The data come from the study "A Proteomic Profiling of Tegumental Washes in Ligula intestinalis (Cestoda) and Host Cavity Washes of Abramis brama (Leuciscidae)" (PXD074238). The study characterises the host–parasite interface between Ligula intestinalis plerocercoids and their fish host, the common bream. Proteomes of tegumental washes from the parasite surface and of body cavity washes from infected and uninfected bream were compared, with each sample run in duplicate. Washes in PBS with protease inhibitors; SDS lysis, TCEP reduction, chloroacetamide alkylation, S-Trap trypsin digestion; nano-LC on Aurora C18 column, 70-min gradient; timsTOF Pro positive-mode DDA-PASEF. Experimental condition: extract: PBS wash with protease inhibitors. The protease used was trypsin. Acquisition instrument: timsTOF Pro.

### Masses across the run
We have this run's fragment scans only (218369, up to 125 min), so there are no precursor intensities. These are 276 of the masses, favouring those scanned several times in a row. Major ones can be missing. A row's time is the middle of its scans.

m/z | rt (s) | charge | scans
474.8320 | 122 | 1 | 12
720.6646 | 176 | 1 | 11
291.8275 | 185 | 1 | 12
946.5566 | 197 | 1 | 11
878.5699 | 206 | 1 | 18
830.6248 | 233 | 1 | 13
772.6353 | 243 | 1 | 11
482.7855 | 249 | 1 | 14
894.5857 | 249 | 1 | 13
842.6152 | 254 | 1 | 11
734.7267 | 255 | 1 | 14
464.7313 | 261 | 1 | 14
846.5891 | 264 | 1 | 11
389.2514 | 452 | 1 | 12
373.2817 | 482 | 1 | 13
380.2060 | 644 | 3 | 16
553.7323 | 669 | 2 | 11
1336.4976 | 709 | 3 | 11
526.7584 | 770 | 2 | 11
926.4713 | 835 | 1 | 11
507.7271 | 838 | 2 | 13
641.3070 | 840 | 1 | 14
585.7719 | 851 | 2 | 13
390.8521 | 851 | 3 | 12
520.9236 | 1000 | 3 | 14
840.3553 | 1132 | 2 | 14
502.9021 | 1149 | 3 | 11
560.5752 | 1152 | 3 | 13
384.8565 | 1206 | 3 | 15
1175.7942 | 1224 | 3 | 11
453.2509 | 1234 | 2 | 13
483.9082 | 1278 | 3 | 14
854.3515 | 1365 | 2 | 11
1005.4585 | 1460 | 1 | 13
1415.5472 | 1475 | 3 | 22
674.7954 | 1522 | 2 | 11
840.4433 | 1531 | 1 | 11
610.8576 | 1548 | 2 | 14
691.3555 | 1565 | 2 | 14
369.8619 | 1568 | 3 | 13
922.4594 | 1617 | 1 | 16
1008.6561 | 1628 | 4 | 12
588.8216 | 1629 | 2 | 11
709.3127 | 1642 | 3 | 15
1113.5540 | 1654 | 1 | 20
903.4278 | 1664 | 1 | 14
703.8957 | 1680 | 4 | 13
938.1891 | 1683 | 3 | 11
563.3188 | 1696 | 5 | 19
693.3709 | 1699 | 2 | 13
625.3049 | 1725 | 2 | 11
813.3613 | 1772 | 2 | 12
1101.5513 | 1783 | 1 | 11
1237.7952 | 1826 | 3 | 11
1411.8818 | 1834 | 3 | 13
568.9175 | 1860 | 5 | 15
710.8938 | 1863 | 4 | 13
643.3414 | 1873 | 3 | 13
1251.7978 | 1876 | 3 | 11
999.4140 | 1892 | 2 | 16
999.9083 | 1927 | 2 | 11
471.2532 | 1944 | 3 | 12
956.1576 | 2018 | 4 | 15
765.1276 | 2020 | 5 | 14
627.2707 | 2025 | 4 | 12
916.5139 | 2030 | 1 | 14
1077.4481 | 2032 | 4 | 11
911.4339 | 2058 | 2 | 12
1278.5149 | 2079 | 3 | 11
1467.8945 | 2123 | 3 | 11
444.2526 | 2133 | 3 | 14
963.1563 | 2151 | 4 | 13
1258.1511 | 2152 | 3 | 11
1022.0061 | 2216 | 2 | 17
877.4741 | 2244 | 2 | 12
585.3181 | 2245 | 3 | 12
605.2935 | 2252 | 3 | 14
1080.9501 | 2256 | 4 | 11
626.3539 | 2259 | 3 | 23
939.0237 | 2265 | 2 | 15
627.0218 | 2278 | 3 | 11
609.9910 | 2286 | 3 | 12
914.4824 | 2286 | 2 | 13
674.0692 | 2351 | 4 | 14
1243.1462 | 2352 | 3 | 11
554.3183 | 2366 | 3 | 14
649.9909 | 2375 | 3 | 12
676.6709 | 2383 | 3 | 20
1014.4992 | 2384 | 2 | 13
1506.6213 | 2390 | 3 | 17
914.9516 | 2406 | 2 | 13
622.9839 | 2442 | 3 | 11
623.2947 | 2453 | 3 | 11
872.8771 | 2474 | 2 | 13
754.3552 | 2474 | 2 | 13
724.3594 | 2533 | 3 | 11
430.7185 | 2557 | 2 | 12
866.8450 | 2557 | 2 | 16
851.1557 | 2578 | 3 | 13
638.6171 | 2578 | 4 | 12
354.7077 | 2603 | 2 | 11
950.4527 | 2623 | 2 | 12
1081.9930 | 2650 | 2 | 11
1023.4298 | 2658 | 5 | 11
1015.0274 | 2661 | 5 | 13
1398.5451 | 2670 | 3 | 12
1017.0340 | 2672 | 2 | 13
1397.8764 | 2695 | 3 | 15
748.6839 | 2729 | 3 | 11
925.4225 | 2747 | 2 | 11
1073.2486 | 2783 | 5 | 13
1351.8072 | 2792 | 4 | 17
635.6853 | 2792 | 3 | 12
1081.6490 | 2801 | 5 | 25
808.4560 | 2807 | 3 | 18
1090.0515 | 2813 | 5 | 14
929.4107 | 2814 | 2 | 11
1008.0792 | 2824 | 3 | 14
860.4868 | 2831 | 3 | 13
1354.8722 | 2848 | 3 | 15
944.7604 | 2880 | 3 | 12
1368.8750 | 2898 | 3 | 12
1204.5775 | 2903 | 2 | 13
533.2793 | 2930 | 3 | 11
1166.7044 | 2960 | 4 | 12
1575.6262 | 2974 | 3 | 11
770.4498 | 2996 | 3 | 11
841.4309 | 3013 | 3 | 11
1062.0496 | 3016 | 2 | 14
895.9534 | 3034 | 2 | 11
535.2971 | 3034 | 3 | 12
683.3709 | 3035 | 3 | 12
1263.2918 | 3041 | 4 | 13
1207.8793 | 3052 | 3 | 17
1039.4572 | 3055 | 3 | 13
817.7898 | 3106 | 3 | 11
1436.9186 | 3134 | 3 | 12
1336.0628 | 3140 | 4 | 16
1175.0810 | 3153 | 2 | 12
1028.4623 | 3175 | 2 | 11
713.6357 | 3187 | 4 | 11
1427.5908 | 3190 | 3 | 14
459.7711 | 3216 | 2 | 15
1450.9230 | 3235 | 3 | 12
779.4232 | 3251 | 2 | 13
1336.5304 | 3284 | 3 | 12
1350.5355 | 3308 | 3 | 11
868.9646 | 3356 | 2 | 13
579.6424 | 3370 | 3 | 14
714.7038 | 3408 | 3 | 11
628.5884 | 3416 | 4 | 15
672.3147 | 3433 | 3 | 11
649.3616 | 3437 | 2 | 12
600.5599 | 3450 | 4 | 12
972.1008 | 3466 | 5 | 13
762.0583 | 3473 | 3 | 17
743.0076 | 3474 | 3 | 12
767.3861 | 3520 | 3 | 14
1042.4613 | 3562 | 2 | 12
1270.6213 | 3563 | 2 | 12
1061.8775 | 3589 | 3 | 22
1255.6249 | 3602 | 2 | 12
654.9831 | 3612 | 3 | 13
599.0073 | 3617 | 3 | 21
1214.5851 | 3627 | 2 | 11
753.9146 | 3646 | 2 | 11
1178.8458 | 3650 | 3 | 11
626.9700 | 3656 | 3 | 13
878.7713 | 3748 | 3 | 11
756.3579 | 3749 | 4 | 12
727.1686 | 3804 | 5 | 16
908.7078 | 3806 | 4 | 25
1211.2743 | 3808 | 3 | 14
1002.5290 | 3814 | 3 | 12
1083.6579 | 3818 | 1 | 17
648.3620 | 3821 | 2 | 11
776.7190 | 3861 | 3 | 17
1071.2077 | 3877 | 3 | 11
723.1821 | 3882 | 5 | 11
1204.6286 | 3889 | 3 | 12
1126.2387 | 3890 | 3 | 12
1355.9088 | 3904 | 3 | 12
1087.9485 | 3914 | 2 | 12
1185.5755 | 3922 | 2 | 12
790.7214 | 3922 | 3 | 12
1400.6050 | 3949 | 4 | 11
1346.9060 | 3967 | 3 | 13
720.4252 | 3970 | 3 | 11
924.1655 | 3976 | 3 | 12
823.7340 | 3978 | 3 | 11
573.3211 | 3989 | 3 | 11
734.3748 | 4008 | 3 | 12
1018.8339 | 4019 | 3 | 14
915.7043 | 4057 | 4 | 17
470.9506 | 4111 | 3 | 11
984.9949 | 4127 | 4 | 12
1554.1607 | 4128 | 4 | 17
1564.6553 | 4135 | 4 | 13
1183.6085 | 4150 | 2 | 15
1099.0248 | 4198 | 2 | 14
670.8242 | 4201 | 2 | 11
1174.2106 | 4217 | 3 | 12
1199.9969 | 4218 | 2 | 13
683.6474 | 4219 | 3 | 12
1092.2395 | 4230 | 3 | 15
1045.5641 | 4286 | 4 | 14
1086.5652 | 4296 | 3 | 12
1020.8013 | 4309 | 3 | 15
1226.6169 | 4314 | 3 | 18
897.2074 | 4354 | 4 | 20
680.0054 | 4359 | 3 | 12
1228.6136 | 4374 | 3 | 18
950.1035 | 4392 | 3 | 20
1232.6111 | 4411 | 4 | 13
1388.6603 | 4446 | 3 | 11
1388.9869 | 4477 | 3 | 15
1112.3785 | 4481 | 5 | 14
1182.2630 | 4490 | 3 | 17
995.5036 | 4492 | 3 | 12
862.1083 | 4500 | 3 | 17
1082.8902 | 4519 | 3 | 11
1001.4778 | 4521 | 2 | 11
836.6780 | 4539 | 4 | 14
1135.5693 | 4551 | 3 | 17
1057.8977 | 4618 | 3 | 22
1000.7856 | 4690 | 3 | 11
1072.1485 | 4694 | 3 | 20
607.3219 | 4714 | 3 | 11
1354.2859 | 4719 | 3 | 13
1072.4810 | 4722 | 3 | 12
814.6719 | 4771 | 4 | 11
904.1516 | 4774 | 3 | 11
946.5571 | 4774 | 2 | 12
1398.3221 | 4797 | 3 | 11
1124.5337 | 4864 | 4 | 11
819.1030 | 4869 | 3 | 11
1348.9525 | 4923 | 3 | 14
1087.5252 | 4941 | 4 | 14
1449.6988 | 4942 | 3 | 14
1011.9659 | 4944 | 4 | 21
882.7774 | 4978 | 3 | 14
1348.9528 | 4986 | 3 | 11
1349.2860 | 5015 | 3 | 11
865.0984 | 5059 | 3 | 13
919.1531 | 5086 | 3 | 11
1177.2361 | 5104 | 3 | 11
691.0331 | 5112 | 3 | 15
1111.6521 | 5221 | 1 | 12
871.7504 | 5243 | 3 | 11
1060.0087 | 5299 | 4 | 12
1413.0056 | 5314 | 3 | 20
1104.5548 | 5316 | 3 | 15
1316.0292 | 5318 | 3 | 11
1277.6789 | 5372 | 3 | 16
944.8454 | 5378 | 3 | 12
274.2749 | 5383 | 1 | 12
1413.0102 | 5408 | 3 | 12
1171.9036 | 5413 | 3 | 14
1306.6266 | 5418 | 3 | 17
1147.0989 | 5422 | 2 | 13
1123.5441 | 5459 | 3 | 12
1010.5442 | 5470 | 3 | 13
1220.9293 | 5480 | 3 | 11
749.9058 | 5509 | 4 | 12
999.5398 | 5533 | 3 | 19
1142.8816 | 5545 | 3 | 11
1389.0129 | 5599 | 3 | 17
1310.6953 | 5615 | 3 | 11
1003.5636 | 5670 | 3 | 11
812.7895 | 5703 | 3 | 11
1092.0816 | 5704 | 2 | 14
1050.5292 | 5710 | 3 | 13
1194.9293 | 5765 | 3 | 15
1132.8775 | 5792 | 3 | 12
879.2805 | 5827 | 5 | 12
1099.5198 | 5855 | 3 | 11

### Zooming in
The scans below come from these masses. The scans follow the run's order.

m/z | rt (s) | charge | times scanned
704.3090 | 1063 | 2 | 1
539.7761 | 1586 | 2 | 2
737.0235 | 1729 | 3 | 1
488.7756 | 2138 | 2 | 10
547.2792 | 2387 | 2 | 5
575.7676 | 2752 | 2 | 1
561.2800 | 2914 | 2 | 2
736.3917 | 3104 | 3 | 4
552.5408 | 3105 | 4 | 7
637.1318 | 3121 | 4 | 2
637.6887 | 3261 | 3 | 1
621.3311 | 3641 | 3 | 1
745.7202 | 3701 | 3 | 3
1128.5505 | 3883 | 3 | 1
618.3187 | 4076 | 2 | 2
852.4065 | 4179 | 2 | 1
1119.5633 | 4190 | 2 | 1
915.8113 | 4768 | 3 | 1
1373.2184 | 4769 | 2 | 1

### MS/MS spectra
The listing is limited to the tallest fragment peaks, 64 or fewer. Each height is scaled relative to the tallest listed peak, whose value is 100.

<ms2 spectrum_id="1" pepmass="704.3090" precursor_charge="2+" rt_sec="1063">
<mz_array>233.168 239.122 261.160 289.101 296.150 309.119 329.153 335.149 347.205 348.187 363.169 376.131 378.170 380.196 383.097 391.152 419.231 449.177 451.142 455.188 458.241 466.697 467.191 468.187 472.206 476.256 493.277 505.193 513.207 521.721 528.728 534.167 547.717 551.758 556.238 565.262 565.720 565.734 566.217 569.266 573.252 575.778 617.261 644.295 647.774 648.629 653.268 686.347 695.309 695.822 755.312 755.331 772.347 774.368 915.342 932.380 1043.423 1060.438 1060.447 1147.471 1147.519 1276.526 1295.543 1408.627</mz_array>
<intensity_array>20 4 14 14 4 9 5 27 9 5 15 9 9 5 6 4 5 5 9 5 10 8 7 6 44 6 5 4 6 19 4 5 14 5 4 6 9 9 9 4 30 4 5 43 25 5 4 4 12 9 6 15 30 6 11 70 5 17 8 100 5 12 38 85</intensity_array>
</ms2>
Match: LFSQC(cam)QATHC(cam)R (99%)
Assigned peaks:
| m/z | ion |
|---|---|
| 335.149 | y2 |
| 472.206 | y3 |
| 573.252 | y4 |
| 644.295 | y5 |
| 772.347 | y6 |
| 932.380 | y7 |
| 466.697 | y7 2+ |
| 1060.438 | y8 |
| 1147.471 | y9 |
| 647.774 | y10 2+ |
| 261.160 | b2 |
| 348.187 | b3 |
| 476.256 | b4 |
| 617.261 | b10 2+ |
| 455.188 | y3-NH3 |
| 556.238 | y4-NH3 |
| 755.331 | y6-NH3 |
| 378.170 | y6-NH3 2+ |
| 915.342 | y7-NH3 |
| 1043.423 | y8-NH3 |
| 521.721 | y8-H2O 2+ |
| 565.720 | y9-NH3 2+ |
| 1276.526 | y10-H2O |
| 458.241 | b4-H2O |
| 528.728 | b9-NH3 2+ |
| 233.168 | a2 |
| 695.309 | parent-H2O 2+ |
| 376.131 | int SQC(cam) |
| 566.217 | y9-NH3 2+ 13C |

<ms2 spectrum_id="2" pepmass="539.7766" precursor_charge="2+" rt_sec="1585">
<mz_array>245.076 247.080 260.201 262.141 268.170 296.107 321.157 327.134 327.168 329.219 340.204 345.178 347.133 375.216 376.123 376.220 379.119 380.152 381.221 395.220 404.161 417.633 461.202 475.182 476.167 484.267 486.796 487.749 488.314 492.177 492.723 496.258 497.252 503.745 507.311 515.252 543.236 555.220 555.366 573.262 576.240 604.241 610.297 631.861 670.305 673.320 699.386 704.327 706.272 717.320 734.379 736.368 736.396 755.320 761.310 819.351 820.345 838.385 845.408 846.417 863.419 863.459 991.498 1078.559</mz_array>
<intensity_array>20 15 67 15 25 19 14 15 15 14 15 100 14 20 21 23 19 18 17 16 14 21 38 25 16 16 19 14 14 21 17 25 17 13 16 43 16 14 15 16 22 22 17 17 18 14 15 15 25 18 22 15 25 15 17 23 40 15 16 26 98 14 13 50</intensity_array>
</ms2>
Match: SKEDMIDIK (99%)
Assigned peaks:
| m/z | ion |
|---|---|
| 260.201 | y2 |
| 488.314 | y4 |
| 734.379 | y6 |
| 863.419 | y7 |
| 991.498 | y8 |
| 496.258 | y8 2+ |
| 345.178 | b3 |
| 704.327 | b6 |
| 819.351 | b7 |
| 845.408 | y7-H2O |
| 487.749 | y8-NH3 2+ |
| 327.168 | b3-H2O |

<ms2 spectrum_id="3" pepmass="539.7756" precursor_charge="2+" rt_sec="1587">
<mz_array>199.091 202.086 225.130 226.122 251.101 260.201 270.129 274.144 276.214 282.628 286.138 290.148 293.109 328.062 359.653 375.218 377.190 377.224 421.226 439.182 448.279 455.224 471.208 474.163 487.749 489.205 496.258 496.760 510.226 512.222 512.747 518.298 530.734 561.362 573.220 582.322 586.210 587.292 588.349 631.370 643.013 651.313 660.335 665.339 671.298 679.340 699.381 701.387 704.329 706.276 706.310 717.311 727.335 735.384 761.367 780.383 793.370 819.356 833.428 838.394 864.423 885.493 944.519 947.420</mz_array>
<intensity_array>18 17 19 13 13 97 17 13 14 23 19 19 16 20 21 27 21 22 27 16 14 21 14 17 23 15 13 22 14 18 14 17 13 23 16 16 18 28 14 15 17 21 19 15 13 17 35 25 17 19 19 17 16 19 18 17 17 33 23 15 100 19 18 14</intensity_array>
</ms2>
Same precursor as scan 2 and at about the same time. The peaks in common include that scan's b6, b7, y2 and y8 2+.
Match: SKEDMIDIK (80%); or something unlisted (20%)
Assigned peaks:
| m/z | ion |
|---|---|
| 260.201 | y2 |
| 375.218 | y3 |
| 496.258 | y8 2+ |
| 704.329 | b6 |
| 819.356 | b7 |
| 487.749 | y8-NH3 2+ |

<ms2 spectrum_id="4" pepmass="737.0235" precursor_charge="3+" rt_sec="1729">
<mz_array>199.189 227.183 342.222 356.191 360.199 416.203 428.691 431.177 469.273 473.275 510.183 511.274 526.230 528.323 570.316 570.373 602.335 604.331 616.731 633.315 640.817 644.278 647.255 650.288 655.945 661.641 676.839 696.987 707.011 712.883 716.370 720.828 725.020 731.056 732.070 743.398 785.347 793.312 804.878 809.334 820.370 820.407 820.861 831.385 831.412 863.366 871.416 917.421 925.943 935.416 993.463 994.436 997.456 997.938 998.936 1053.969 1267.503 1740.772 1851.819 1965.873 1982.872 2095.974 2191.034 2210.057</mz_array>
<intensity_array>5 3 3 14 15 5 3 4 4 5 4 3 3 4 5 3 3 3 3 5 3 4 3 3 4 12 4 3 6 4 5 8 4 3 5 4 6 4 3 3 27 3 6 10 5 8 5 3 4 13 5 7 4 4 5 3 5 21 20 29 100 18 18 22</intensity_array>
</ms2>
Match: IINQTAEEHNEVDNELANR (99%)
Assigned peaks:
| m/z | ion |
|---|---|
| 360.199 | y3 |
| 473.275 | y4 |
| 602.335 | y5 |
| 716.370 | y6 |
| 831.385 | y7 |
| 416.203 | y7 2+ |
| 820.370 | y14 2+ |
| 1740.772 | y15 |
| 1982.872 | y17 |
| 2095.974 | y18 |
| 469.273 | b4 |
| 570.316 | b5 |
| 1851.819 | y16-NH3 |
| 1965.873 | y17-NH3 |
| 356.191 | int INQ |
| 431.177 | int TAEE |

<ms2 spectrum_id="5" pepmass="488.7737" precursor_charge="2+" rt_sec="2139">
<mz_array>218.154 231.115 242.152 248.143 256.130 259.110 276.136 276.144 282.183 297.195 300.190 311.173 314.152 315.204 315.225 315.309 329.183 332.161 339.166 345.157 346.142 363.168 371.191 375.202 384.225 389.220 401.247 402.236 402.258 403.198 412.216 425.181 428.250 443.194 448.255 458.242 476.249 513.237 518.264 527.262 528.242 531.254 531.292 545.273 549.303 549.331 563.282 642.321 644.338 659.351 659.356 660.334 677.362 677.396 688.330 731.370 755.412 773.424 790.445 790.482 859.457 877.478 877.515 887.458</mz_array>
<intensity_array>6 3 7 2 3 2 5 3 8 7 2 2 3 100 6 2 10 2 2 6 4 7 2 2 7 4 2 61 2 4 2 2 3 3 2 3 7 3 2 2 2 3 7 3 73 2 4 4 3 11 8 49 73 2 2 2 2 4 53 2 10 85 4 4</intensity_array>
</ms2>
Match: VSLQFSPAK (99%)
Assigned peaks:
| m/z | ion |
|---|---|
| 315.204 | y3 |
| 402.236 | y4 |
| 549.303 | y5 |
| 677.362 | y6 |
| 790.445 | y7 |
| 877.478 | y8 |
| 300.190 | b3 |
| 428.250 | b4 |
| 297.195 | y3-H2O |
| 384.225 | y4-H2O |
| 531.292 | y5-H2O |
| 659.351 | y6-H2O |
| 660.334 | y6-NH3 |
| 773.424 | y7-NH3 |
| 282.183 | b3-H2O |
| 644.338 | b6-H2O |
| 256.130 | int SPA |
| 276.136 | int QF |
| 311.173 | int SLQ-H2O |
| 314.152 | int FSP-H2O |
| 329.183 | int SLQ |
| 332.161 | int FSP |
| 345.157 | int QFS-H2O |
| 363.168 | int QFS |
| 389.220 | int LQF |
| 403.198 | int FSPA |
| 476.249 | int SLQF |

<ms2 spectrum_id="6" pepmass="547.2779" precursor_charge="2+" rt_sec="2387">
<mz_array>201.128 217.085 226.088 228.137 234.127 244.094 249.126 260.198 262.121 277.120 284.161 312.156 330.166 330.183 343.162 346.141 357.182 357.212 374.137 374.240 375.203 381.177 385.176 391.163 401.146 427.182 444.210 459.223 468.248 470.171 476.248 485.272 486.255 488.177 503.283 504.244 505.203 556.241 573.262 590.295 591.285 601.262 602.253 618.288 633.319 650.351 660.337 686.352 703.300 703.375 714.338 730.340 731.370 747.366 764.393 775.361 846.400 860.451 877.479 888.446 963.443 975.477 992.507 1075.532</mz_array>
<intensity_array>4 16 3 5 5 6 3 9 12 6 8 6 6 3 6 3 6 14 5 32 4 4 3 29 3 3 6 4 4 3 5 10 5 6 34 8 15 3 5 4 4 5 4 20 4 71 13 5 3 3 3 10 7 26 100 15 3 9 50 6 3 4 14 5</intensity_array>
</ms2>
Match: TDLNFENLK (99%)
Assigned peaks:
| m/z | ion |
|---|---|
| 260.198 | y2 |
| 374.240 | y3 |
| 503.283 | y4 |
| 650.351 | y5 |
| 764.393 | y6 |
| 877.479 | y7 |
| 992.507 | y8 |
| 217.085 | b2 |
| 330.166 | b3 |
| 444.210 | b4 |
| 357.212 | y3-NH3 |
| 485.272 | y4-H2O |
| 486.255 | y4-NH3 |
| 633.319 | y5-NH3 |
| 747.366 | y6-NH3 |
| 860.451 | y7-NH3 |
| 975.477 | y8-NH3 |
| 312.156 | b3-H2O |
| 427.182 | b4-NH3 |
| 573.262 | b5-H2O |
| 703.300 | b6-NH3 |
| 244.094 | int EN |
| 262.121 | int NF |
| 277.120 | int FE |
| 343.162 | int DLN |
| 375.203 | int LNF |
| 391.163 | int NFE |
| 504.244 | int LNFE |
| 505.203 | int NFEN |

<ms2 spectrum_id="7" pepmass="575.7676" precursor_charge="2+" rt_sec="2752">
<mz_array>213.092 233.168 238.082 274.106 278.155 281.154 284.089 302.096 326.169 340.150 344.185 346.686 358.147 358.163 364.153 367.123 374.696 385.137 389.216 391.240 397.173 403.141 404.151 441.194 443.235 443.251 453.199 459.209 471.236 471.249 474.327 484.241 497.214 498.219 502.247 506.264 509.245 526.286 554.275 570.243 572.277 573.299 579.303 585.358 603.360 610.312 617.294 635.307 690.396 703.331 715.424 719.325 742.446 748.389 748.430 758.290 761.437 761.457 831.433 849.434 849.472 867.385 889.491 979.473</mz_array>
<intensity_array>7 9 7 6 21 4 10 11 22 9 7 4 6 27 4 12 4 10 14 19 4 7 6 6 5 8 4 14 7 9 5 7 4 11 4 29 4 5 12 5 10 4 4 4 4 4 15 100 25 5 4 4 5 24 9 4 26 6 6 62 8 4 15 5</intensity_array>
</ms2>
Match: DGETLEDLMK (99%)
Assigned peaks:
| m/z | ion |
|---|---|
| 278.155 | y2 |
| 391.240 | y3 |
| 506.264 | y4 |
| 635.307 | y5 |
| 748.389 | y6 |
| 374.696 | y6 2+ |
| 849.434 | y7 |
| 302.096 | b3 |
| 403.141 | b4 |
| 617.294 | y5-H2O |
| 831.433 | y7-H2O |
| 509.245 | y9-H2O 2+ |
| 284.089 | b3-H2O |
| 385.137 | b4-H2O |
| 498.219 | b5-H2O |
| 274.106 | a3 |
| 340.150 | int LED-H2O |
| 358.163 | int LED |
| 459.209 | int TLED |

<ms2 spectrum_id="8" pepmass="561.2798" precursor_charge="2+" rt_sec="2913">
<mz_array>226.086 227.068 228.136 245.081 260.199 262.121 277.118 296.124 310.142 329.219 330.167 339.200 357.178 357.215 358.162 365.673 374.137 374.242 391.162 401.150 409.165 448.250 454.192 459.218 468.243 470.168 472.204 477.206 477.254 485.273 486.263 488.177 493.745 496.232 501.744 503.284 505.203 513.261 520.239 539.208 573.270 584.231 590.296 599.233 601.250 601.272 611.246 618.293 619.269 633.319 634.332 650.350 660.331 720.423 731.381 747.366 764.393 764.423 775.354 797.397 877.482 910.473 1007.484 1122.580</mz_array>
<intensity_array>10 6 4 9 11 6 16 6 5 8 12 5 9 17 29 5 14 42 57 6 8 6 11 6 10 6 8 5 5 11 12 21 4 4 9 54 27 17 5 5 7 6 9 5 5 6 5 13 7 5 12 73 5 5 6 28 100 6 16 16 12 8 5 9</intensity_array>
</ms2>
Compared with scan 6, the neutral mass is about 28.00 Da heavier. Shared peaks include that scan's y2, y3, y4, y5, y6 and y7. Shifted by that mass: that scan's b2 to 245.081, b3 to 358.162, b4 to 472.204.
Match: (fo)-TDLNFENLK (90%)
Assigned peaks:
| m/z | ion |
|---|---|
| 260.199 | y2 |
| 374.242 | y3 |
| 503.284 | y4 |
| 650.350 | y5 |
| 764.393 | y6 |
| 877.482 | y7 |
| 245.081 | b2 |
| 358.162 | b3 |
| 472.204 | b4 |
| 619.269 | b5 |
| 357.215 | y3-NH3 |
| 485.273 | y4-H2O |
| 486.263 | y4-NH3 |
| 633.319 | y5-NH3 |
| 747.366 | y6-NH3 |
| 227.068 | b2-H2O |
| 454.192 | b4-H2O |
| 601.272 | b5-H2O |
| 330.167 | a3 |
| 228.136 | int LN |
| 262.121 | int NF |
| 277.118 | int FE |
| 357.178 | int ENL |
| 391.162 | int NFE |
| 505.203 | int NFEN |

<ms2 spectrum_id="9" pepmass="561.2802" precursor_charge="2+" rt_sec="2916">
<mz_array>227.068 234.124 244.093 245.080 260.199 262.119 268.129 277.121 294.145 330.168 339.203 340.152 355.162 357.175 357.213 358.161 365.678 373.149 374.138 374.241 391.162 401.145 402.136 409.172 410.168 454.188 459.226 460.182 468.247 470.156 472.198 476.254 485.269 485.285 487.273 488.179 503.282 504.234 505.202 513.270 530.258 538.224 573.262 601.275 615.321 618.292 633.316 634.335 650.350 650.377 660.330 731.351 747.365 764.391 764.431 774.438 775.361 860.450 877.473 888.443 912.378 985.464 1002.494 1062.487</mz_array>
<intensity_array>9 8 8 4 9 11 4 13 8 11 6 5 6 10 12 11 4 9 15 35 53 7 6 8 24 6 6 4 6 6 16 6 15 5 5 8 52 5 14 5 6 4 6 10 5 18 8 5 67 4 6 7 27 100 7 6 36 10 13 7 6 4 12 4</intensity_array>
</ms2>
The same precursor as scan 8 and at about the same time. Recurring here: that scan's b3, b4, y2, y3, y4, y5, y6 and y7.
Match: (fo)-TDLNFENLK (90%)
Assigned peaks:
| m/z | ion |
|---|---|
| 260.199 | y2 |
| 374.241 | y3 |
| 503.282 | y4 |
| 650.350 | y5 |
| 764.391 | y6 |
| 877.473 | y7 |
| 245.080 | b2 |
| 358.161 | b3 |
| 472.198 | b4 |
| 357.213 | y3-NH3 |
| 485.269 | y4-H2O |
| 633.316 | y5-NH3 |
| 747.365 | y6-NH3 |
| 860.450 | y7-NH3 |
| 227.068 | b2-H2O |
| 340.152 | b3-H2O |
| 454.188 | b4-H2O |
| 330.168 | a3 |
| 234.124 | int NF-CO |
| 244.093 | int EN |
| 262.119 | int NF |
| 357.175 | int ENL |
| 373.149 | int NFE-H2O |
| 391.162 | int NFE |
| 505.202 | int NFEN |

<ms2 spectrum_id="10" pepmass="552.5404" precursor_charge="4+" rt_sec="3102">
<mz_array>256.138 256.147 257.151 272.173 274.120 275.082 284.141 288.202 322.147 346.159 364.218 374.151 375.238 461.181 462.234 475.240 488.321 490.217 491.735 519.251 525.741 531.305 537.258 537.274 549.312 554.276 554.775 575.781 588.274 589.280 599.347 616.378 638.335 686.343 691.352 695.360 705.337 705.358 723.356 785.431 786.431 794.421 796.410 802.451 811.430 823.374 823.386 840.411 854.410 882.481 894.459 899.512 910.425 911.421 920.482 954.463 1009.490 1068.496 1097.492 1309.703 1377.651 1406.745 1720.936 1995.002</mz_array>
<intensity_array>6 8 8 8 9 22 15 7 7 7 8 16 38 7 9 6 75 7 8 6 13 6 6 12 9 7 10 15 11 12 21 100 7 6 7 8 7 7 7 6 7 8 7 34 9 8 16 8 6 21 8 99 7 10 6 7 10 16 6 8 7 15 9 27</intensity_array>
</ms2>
Match: IVGGC(cam)VSKPHSWPWQISLR (99%)
Assigned peaks:
| m/z | ion |
|---|---|
| 288.202 | y2 |
| 375.238 | y3 |
| 488.321 | y4 |
| 616.378 | y5 |
| 802.451 | y6 |
| 899.512 | y7 |
| 1309.703 | y10 |
| 1406.745 | y11 |
| 811.430 | y13 2+ |
| 1720.936 | y14 |
| 1995.002 | y17 |
| 796.410 | b14 2+ |
| 599.347 | y5-NH3 |
| 785.431 | y6-NH3 |
| 882.481 | y7-NH3 |
| 695.360 | y11-NH3 2+ |
| 256.147 | int WP-CO |
| 274.120 | int SW |
| 275.082 | int GGC(cam) |
| 284.141 | int WP |
| 374.151 | int VGGC(cam) |

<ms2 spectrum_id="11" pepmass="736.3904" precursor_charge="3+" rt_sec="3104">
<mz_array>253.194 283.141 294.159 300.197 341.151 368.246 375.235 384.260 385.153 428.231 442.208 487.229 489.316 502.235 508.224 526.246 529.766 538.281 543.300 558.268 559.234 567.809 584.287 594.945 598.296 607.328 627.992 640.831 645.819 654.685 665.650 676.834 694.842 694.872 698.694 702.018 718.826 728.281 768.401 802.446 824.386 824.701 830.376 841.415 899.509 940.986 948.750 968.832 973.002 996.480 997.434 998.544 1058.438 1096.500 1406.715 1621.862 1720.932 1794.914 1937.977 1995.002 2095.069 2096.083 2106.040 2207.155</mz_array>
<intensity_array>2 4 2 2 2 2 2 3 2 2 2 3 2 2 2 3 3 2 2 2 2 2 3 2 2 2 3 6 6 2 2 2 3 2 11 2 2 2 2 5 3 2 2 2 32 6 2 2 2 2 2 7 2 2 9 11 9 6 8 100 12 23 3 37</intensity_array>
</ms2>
Same neutral mass as scan 10, in a different charge state and at about the same time. The peaks in common include that scan's y3, y6, y7, y11, y14 and y17.
Match: IVGGC(cam)VSKPHSWPWQISLR (99%)
Assigned peaks:
| m/z | ion |
|---|---|
| 375.235 | y3 |
| 802.446 | y6 |
| 899.509 | y7 |
| 543.300 | y8 2+ |
| 1406.715 | y11 |
| 1621.862 | y13 |
| 1720.932 | y14 |
| 940.986 | y15 2+ |
| 1937.977 | y16 |
| 1995.002 | y17 |
| 698.694 | y18 3+ |
| 487.229 | b5 |
| 694.872 | y11-H2O 2+ |
| 645.819 | b12-H2O 2+ |
| 694.842 | b13-NH3 2+ |
| 2207.155 | parent |
| 428.231 | int WQI |

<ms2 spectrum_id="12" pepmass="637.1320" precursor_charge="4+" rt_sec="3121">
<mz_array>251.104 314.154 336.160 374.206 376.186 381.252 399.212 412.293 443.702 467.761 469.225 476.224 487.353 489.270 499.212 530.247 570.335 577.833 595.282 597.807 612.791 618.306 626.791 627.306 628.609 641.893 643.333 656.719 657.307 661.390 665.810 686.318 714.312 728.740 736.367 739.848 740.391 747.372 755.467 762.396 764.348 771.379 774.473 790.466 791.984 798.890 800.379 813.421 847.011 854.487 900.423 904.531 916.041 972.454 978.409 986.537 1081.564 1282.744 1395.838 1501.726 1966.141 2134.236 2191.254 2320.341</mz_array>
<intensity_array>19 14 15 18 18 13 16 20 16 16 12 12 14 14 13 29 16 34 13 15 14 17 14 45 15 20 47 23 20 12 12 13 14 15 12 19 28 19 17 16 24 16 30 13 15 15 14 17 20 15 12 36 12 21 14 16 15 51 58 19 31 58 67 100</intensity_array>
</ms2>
Match: IIKGPAGTDIALLKLDRPALINDK (90%)
Assigned peaks:
| m/z | ion |
|---|---|
| 376.186 | y3 |
| 489.270 | y4 |
| 577.833 | y10 2+ |
| 1282.744 | y11 |
| 1395.838 | y12 |
| 847.011 | y15 2+ |
| 904.531 | y16 2+ |
| 1966.141 | y18 |
| 2134.236 | y20 |
| 2191.254 | y21 |
| 412.293 | b4 |

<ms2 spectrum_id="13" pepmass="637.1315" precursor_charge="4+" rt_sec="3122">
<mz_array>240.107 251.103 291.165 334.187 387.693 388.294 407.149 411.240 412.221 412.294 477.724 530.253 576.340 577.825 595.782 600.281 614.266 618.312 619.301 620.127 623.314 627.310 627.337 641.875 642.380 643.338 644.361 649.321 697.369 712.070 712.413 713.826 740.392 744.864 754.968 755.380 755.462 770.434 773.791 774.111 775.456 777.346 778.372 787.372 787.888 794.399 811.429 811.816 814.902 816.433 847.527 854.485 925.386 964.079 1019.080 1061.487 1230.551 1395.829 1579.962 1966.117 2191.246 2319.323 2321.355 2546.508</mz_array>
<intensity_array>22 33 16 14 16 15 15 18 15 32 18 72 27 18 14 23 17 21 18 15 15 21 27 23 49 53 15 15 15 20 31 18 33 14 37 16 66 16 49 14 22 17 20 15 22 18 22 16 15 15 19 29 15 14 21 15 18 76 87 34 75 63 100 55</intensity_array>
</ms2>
Same precursor as scan 12 and at about the same time. The peaks in common include scan 12's b4, y10 2+, y12, y18 and y21.
Match: IIKGPAGTDIALLKLDRPALINDK (90%)
Assigned peaks:
| m/z | ion |
|---|---|
| 770.434 | y7 |
| 577.825 | y10 2+ |
| 641.875 | y11 2+ |
| 1395.829 | y12 |
| 754.968 | y13 2+ |
| 1579.962 | y14 |
| 1966.117 | y18 |
| 1019.080 | y19 2+ |
| 712.070 | y20 3+ |
| 2191.246 | y21 |
| 2319.323 | y22 |
| 773.791 | y22 3+ |
| 412.294 | b4 |
| 964.079 | b19-NH3 2+ |

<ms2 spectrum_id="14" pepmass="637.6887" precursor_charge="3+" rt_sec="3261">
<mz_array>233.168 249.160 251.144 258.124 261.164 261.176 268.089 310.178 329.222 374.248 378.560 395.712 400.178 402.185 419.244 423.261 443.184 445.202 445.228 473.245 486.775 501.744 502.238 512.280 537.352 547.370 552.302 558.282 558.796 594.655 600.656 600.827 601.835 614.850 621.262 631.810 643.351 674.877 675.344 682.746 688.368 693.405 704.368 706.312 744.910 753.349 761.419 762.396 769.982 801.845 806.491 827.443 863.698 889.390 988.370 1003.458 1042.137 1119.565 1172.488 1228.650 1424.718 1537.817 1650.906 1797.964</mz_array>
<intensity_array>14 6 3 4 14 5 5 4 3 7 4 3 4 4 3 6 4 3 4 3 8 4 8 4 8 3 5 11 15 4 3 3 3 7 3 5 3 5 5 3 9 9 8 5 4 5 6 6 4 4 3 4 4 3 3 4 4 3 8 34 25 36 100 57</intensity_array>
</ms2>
Match: IFLLYRPGHYDILYK (99%)
Assigned peaks:
| m/z | ion |
|---|---|
| 310.178 | y2 |
| 423.261 | y3 |
| 1424.718 | y11 |
| 1537.817 | y12 |
| 1650.906 | y13 |
| 1797.964 | y14 |
| 261.164 | b2 |
| 374.248 | b3 |
| 806.491 | b6 |
| 688.368 | b11 2+ |
| 744.910 | b12 2+ |
| 704.368 | y11-NH3 2+ |
| 233.168 | a2 |

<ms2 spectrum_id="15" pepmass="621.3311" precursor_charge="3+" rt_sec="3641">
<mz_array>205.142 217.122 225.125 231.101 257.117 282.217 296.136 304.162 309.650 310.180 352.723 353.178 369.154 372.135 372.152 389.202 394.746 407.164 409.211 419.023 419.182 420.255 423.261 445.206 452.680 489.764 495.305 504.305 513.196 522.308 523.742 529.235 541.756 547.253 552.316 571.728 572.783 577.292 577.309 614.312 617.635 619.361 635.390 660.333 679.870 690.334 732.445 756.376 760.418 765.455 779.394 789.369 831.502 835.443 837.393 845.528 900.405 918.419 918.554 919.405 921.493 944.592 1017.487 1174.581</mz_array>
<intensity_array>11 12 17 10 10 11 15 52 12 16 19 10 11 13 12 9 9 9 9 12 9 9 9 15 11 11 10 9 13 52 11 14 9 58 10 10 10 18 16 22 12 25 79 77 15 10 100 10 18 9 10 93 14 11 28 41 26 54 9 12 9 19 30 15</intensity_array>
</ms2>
Match: GTHIIIPLVEELQDER (99%)
Assigned peaks:
| m/z | ion |
|---|---|
| 304.162 | y2 |
| 419.182 | y3 |
| 547.253 | y4 |
| 660.333 | y5 |
| 789.369 | y6 |
| 918.419 | y7 |
| 1017.487 | y8 |
| 614.312 | y10 2+ |
| 296.136 | b3 |
| 522.308 | b5 |
| 635.390 | b6 |
| 732.445 | b7 |
| 845.528 | b8 |
| 423.261 | b8 2+ |
| 944.592 | b9 |
| 529.235 | y4-H2O |
| 900.405 | y7-H2O |
| 835.443 | b15-H2O 2+ |

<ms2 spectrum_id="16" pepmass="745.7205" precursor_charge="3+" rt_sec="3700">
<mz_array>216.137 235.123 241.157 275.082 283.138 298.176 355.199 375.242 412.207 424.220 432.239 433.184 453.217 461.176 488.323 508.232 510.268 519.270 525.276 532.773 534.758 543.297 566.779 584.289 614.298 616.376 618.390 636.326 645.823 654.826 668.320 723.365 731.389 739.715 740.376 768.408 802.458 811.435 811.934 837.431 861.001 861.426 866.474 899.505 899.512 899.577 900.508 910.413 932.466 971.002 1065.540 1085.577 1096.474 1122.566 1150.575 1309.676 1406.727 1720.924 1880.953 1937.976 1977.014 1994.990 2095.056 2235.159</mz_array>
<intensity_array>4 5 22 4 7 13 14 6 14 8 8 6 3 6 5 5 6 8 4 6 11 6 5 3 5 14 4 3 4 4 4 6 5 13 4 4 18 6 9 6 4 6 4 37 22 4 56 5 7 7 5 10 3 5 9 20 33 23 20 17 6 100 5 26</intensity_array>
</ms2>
Relative to scan 11, the neutral mass is about 27.99 Da heavier. The peaks in common include scan 11's y3, y6, y7, y8 2+, y11, y14, y16 and y17.
Match: (fo)-IVGGC(cam)VSKPHSWPWQISLR (85%); or something unlisted (15%)
Assigned peaks:
| m/z | ion |
|---|---|
| 375.242 | y3 |
| 488.323 | y4 |
| 616.376 | y5 |
| 802.458 | y6 |
| 899.512 | y7 |
| 1085.577 | y8 |
| 543.297 | y8 2+ |
| 1309.676 | y10 |
| 1406.727 | y11 |
| 811.435 | y13 2+ |
| 1720.924 | y14 |
| 1880.953 | y15 |
| 1937.976 | y16 |
| 1994.990 | y17 |
| 241.157 | b2 |
| 298.176 | b3 |
| 355.199 | b4 |
| 614.298 | b6 |
| 1150.575 | b11 |
| 932.466 | y15-NH3 2+ |
| 1977.014 | y17-H2O |
| 566.779 | b11-H2O 2+ |
| 1122.566 | a11 |
| 739.715 | parent-H2O 3+ |
| 2235.159 | parent |
| 275.082 | int GGC(cam) |
| 508.232 | int PHSW |
| 811.934 | y13 2+ 13C |

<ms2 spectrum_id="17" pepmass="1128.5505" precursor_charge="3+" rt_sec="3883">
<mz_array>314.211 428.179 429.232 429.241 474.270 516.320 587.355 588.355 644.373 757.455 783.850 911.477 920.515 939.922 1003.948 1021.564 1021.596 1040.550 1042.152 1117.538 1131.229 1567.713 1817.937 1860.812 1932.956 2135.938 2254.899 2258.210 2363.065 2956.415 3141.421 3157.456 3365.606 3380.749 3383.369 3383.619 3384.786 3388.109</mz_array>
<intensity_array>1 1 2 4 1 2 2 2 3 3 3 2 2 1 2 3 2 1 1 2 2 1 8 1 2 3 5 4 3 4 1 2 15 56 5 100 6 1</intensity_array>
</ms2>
Match: ILSDPDDDTKGFFDPNTQENLTYLQLVER (90%)
Assigned peaks:
| m/z | ion |
|---|---|
| 516.320 | y4 |
| 644.373 | y5 |
| 757.455 | y6 |
| 920.515 | y7 |
| 1021.564 | y8 |
| 1817.937 | y15 |
| 1932.956 | y16 |
| 3157.456 | y27 |
| 314.211 | b3 |
| 429.232 | b4 |
| 783.850 | b14 2+ |
| 939.922 | b17 2+ |
| 1003.948 | b18 2+ |
| 2135.938 | b19 |
| 2363.065 | b21 |
| 1860.812 | b17-H2O |
| 3383.619 | parent |

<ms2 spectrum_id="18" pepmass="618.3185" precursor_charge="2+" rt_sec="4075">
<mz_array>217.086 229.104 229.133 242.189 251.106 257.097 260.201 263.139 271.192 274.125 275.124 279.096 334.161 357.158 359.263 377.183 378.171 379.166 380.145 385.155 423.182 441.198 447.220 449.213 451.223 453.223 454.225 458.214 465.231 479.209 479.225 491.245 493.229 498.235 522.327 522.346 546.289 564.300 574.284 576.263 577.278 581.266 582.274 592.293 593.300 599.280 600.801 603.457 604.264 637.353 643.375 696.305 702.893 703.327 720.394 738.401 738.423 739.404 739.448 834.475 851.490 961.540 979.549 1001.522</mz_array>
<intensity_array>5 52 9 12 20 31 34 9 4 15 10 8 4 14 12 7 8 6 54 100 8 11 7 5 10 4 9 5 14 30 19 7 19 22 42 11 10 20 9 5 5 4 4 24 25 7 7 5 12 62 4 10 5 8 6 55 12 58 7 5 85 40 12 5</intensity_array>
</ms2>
Match: C(pyrocam)LQLTDYVIK (75%); or something unlisted (25%)
Assigned peaks:
| m/z | ion |
|---|---|
| 260.201 | y2 |
| 359.263 | y3 |
| 522.327 | y4 |
| 637.353 | y5 |
| 738.401 | y6 |
| 851.490 | y7 |
| 979.549 | y8 |
| 257.097 | b2 |
| 385.155 | b3 |
| 498.235 | b4 |
| 599.280 | b5 |
| 720.394 | y6-H2O |
| 834.475 | y7-NH3 |
| 961.540 | y8-H2O |
| 581.266 | b5-H2O |
| 696.305 | b6-H2O |
| 229.104 | a2 |
| 357.158 | a3 |
| 263.139 | int YV |
| 279.096 | int DY |
| 380.145 | int TDY |
| 479.209 | int TDYV |
| 491.245 | int DYVI |
| 493.229 | int LTDY |

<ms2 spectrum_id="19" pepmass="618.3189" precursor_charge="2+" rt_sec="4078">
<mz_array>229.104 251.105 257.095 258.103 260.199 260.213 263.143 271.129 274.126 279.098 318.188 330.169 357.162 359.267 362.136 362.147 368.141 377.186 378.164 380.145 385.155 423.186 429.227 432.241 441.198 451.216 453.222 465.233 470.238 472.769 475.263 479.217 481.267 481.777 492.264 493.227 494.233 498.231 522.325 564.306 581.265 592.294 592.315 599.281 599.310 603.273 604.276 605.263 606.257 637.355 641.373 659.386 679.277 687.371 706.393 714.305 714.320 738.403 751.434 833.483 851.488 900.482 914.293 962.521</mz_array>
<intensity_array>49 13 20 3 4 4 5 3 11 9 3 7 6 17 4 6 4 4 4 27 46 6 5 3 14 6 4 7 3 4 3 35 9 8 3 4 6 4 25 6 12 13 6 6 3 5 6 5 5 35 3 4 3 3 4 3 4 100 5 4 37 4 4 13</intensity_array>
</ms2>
Match: C(pyrocam)LQLTDYVIK (75%); or something unlisted (25%)
Assigned peaks:
| m/z | ion |
|---|---|
| 260.199 | y2 |
| 359.267 | y3 |
| 522.325 | y4 |
| 637.355 | y5 |
| 738.403 | y6 |
| 851.488 | y7 |
| 257.095 | b2 |
| 385.155 | b3 |
| 498.231 | b4 |
| 599.281 | b5 |
| 714.305 | b6 |
| 833.483 | y7-H2O |
| 962.521 | y8-NH3 |
| 481.267 | y8-H2O 2+ |
| 581.265 | b5-H2O |
| 229.104 | a2 |
| 357.162 | a3 |
| 279.098 | int DY |
| 362.136 | int TDY-H2O |
| 378.164 | int DYV |
| 380.145 | int TDY |
| 493.227 | int LTDY |

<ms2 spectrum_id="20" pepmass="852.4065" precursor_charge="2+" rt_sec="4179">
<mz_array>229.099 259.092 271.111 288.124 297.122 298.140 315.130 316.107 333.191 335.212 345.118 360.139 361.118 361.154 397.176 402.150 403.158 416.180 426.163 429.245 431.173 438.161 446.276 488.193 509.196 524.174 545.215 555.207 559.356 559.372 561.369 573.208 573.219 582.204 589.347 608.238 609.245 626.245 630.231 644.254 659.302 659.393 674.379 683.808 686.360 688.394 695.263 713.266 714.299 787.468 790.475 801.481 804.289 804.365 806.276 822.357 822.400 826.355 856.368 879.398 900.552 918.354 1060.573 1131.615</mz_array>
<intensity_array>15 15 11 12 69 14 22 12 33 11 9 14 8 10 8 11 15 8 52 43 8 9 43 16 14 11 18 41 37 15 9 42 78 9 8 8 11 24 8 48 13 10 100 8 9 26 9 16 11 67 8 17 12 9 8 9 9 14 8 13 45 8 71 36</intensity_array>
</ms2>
Match: (fo)-GAGTEEAC(cam)LIDILASR (85%); or something unlisted (15%)
Assigned peaks:
| m/z | ion |
|---|---|
| 333.191 | y3 |
| 446.276 | y4 |
| 559.356 | y5 |
| 674.379 | y6 |
| 787.468 | y7 |
| 900.552 | y8 |
| 1060.573 | y9 |
| 1131.615 | y10 |
| 315.130 | b4 |
| 573.219 | b6 |
| 644.254 | b7 |
| 804.289 | b8 |
| 429.245 | y4-NH3 |
| 686.360 | y12-H2O 2+ |
| 297.122 | b4-H2O |
| 426.163 | b5-H2O |
| 555.207 | b6-H2O |
| 626.245 | b7-H2O |
| 259.092 | int EE |
| 360.139 | int TEE |
| 361.118 | int EAC(cam) |

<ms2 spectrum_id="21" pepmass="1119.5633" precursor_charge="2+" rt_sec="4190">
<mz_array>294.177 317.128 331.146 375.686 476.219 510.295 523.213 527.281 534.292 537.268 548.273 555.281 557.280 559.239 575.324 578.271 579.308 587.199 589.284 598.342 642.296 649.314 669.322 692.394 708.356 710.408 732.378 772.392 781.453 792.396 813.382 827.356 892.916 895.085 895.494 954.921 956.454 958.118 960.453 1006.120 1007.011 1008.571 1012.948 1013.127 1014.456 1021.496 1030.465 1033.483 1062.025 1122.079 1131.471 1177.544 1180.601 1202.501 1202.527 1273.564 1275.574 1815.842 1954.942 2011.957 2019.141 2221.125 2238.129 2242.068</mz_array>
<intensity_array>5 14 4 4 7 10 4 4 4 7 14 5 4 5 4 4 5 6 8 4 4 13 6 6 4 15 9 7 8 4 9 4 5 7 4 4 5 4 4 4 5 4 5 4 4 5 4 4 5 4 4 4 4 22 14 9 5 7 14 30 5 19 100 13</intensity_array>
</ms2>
Match: unassigned

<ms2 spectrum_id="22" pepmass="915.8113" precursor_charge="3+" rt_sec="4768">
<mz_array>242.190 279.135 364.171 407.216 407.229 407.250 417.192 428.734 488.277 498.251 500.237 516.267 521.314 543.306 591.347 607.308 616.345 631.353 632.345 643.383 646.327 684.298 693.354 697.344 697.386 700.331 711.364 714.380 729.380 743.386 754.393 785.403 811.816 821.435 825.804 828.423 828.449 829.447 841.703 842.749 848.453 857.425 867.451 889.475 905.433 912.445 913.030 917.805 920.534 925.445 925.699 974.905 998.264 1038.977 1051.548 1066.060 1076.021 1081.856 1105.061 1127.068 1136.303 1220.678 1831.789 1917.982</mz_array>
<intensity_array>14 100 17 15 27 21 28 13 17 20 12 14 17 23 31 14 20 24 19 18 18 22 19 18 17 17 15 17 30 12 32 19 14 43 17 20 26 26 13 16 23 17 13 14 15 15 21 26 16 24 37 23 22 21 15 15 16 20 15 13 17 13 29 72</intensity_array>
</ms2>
Match: SITDVVNVGIGGSDLGPLMVTEALKPY (90%)
Assigned peaks:
| m/z | ion |
|---|---|
| 279.135 | y2 |
| 407.229 | y3 |
| 591.347 | y5 |
| 821.435 | y7 |
| 1051.548 | y9 |
| 631.353 | y11 2+ |
| 1917.982 | y19 |
| 1066.060 | y21 2+ |
| 417.192 | b4 |
| 516.267 | b5 |
| 729.380 | b7 |
| 828.449 | b8 |
| 498.251 | b5-H2O |
| 711.364 | b7-H2O |
| 867.451 | b9-H2O |
| 829.447 | b8 13C |

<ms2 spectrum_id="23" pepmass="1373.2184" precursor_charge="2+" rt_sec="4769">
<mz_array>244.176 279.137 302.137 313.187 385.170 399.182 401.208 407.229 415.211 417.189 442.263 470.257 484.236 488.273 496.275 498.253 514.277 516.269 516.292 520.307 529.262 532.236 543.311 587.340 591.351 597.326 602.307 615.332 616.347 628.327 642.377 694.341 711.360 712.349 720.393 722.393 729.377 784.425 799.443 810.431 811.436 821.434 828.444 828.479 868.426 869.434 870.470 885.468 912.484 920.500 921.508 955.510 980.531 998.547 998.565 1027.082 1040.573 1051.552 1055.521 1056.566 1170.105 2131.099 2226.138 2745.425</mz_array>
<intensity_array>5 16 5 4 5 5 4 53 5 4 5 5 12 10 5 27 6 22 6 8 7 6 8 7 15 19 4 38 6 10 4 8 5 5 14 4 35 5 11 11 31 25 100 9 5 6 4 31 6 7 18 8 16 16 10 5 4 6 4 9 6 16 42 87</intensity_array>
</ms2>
The same neutral mass as scan 22, at another charge and at about the same time. The peaks in common include scan 22's b5, b7, b8, y2, y3, y5, y7 and y9.
Match: SITDVVNVGIGGSDLGPLMVTEALKPY (99%)
Assigned peaks:
| m/z | ion |
|---|---|
| 279.137 | y2 |
| 407.229 | y3 |
| 520.307 | y4 |
| 591.351 | y5 |
| 720.393 | y6 |
| 821.434 | y7 |
| 920.500 | y8 |
| 1051.552 | y9 |
| 2131.099 | y21 |
| 516.269 | b5 |
| 615.332 | b6 |
| 729.377 | b7 |
| 828.444 | b8 |
| 885.468 | b9 |
| 998.547 | b10 |
| 2226.138 | b23 |
| 399.182 | b4-H2O |
| 498.253 | b5-H2O |
| 597.326 | b6-H2O |
| 711.360 | b7-H2O |
| 712.349 | b7-NH3 |
| 810.431 | b8-H2O |
| 868.426 | b9-NH3 |
| 980.531 | b10-H2O |
| 488.273 | a5 |
| 587.340 | a6 |
| 2745.425 | parent |
| 302.137 | int TEA |
| 313.187 | int VVN |
| 442.263 | int EALK |

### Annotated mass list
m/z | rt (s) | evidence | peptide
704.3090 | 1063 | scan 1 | LFSQC(cam)QATHC(cam)R
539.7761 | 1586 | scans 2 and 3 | SKEDMIDIK
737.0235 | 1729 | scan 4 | IINQTAEEHNEVDNELANR
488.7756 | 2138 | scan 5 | VSLQFSPAK
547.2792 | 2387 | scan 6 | TDLNFENLK
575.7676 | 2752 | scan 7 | DGETLEDLMK
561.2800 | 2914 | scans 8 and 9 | (fo)-TDLNFENLK
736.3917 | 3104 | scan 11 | IVGGC(cam)VSKPHSWPWQISLR
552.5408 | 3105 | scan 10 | IVGGC(cam)VSKPHSWPWQISLR
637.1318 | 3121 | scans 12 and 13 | IIKGPAGTDIALLKLDRPALINDK
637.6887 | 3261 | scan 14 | IFLLYRPGHYDILYK
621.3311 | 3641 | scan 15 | GTHIIIPLVEELQDER
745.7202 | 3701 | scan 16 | (fo)-IVGGC(cam)VSKPHSWPWQISLR
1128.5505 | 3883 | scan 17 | ILSDPDDDTKGFFDPNTQENLTYLQLVER
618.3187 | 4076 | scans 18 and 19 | C(pyrocam)LQLTDYVIK (uncertain)
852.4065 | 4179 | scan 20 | (fo)-GAGTEEAC(cam)LIDILASR
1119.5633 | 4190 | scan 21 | unknown
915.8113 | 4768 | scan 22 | SITDVVNVGIGGSDLGPLMVTEALKPY
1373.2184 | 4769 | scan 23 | SITDVVNVGIGGSDLGPLMVTEALKPY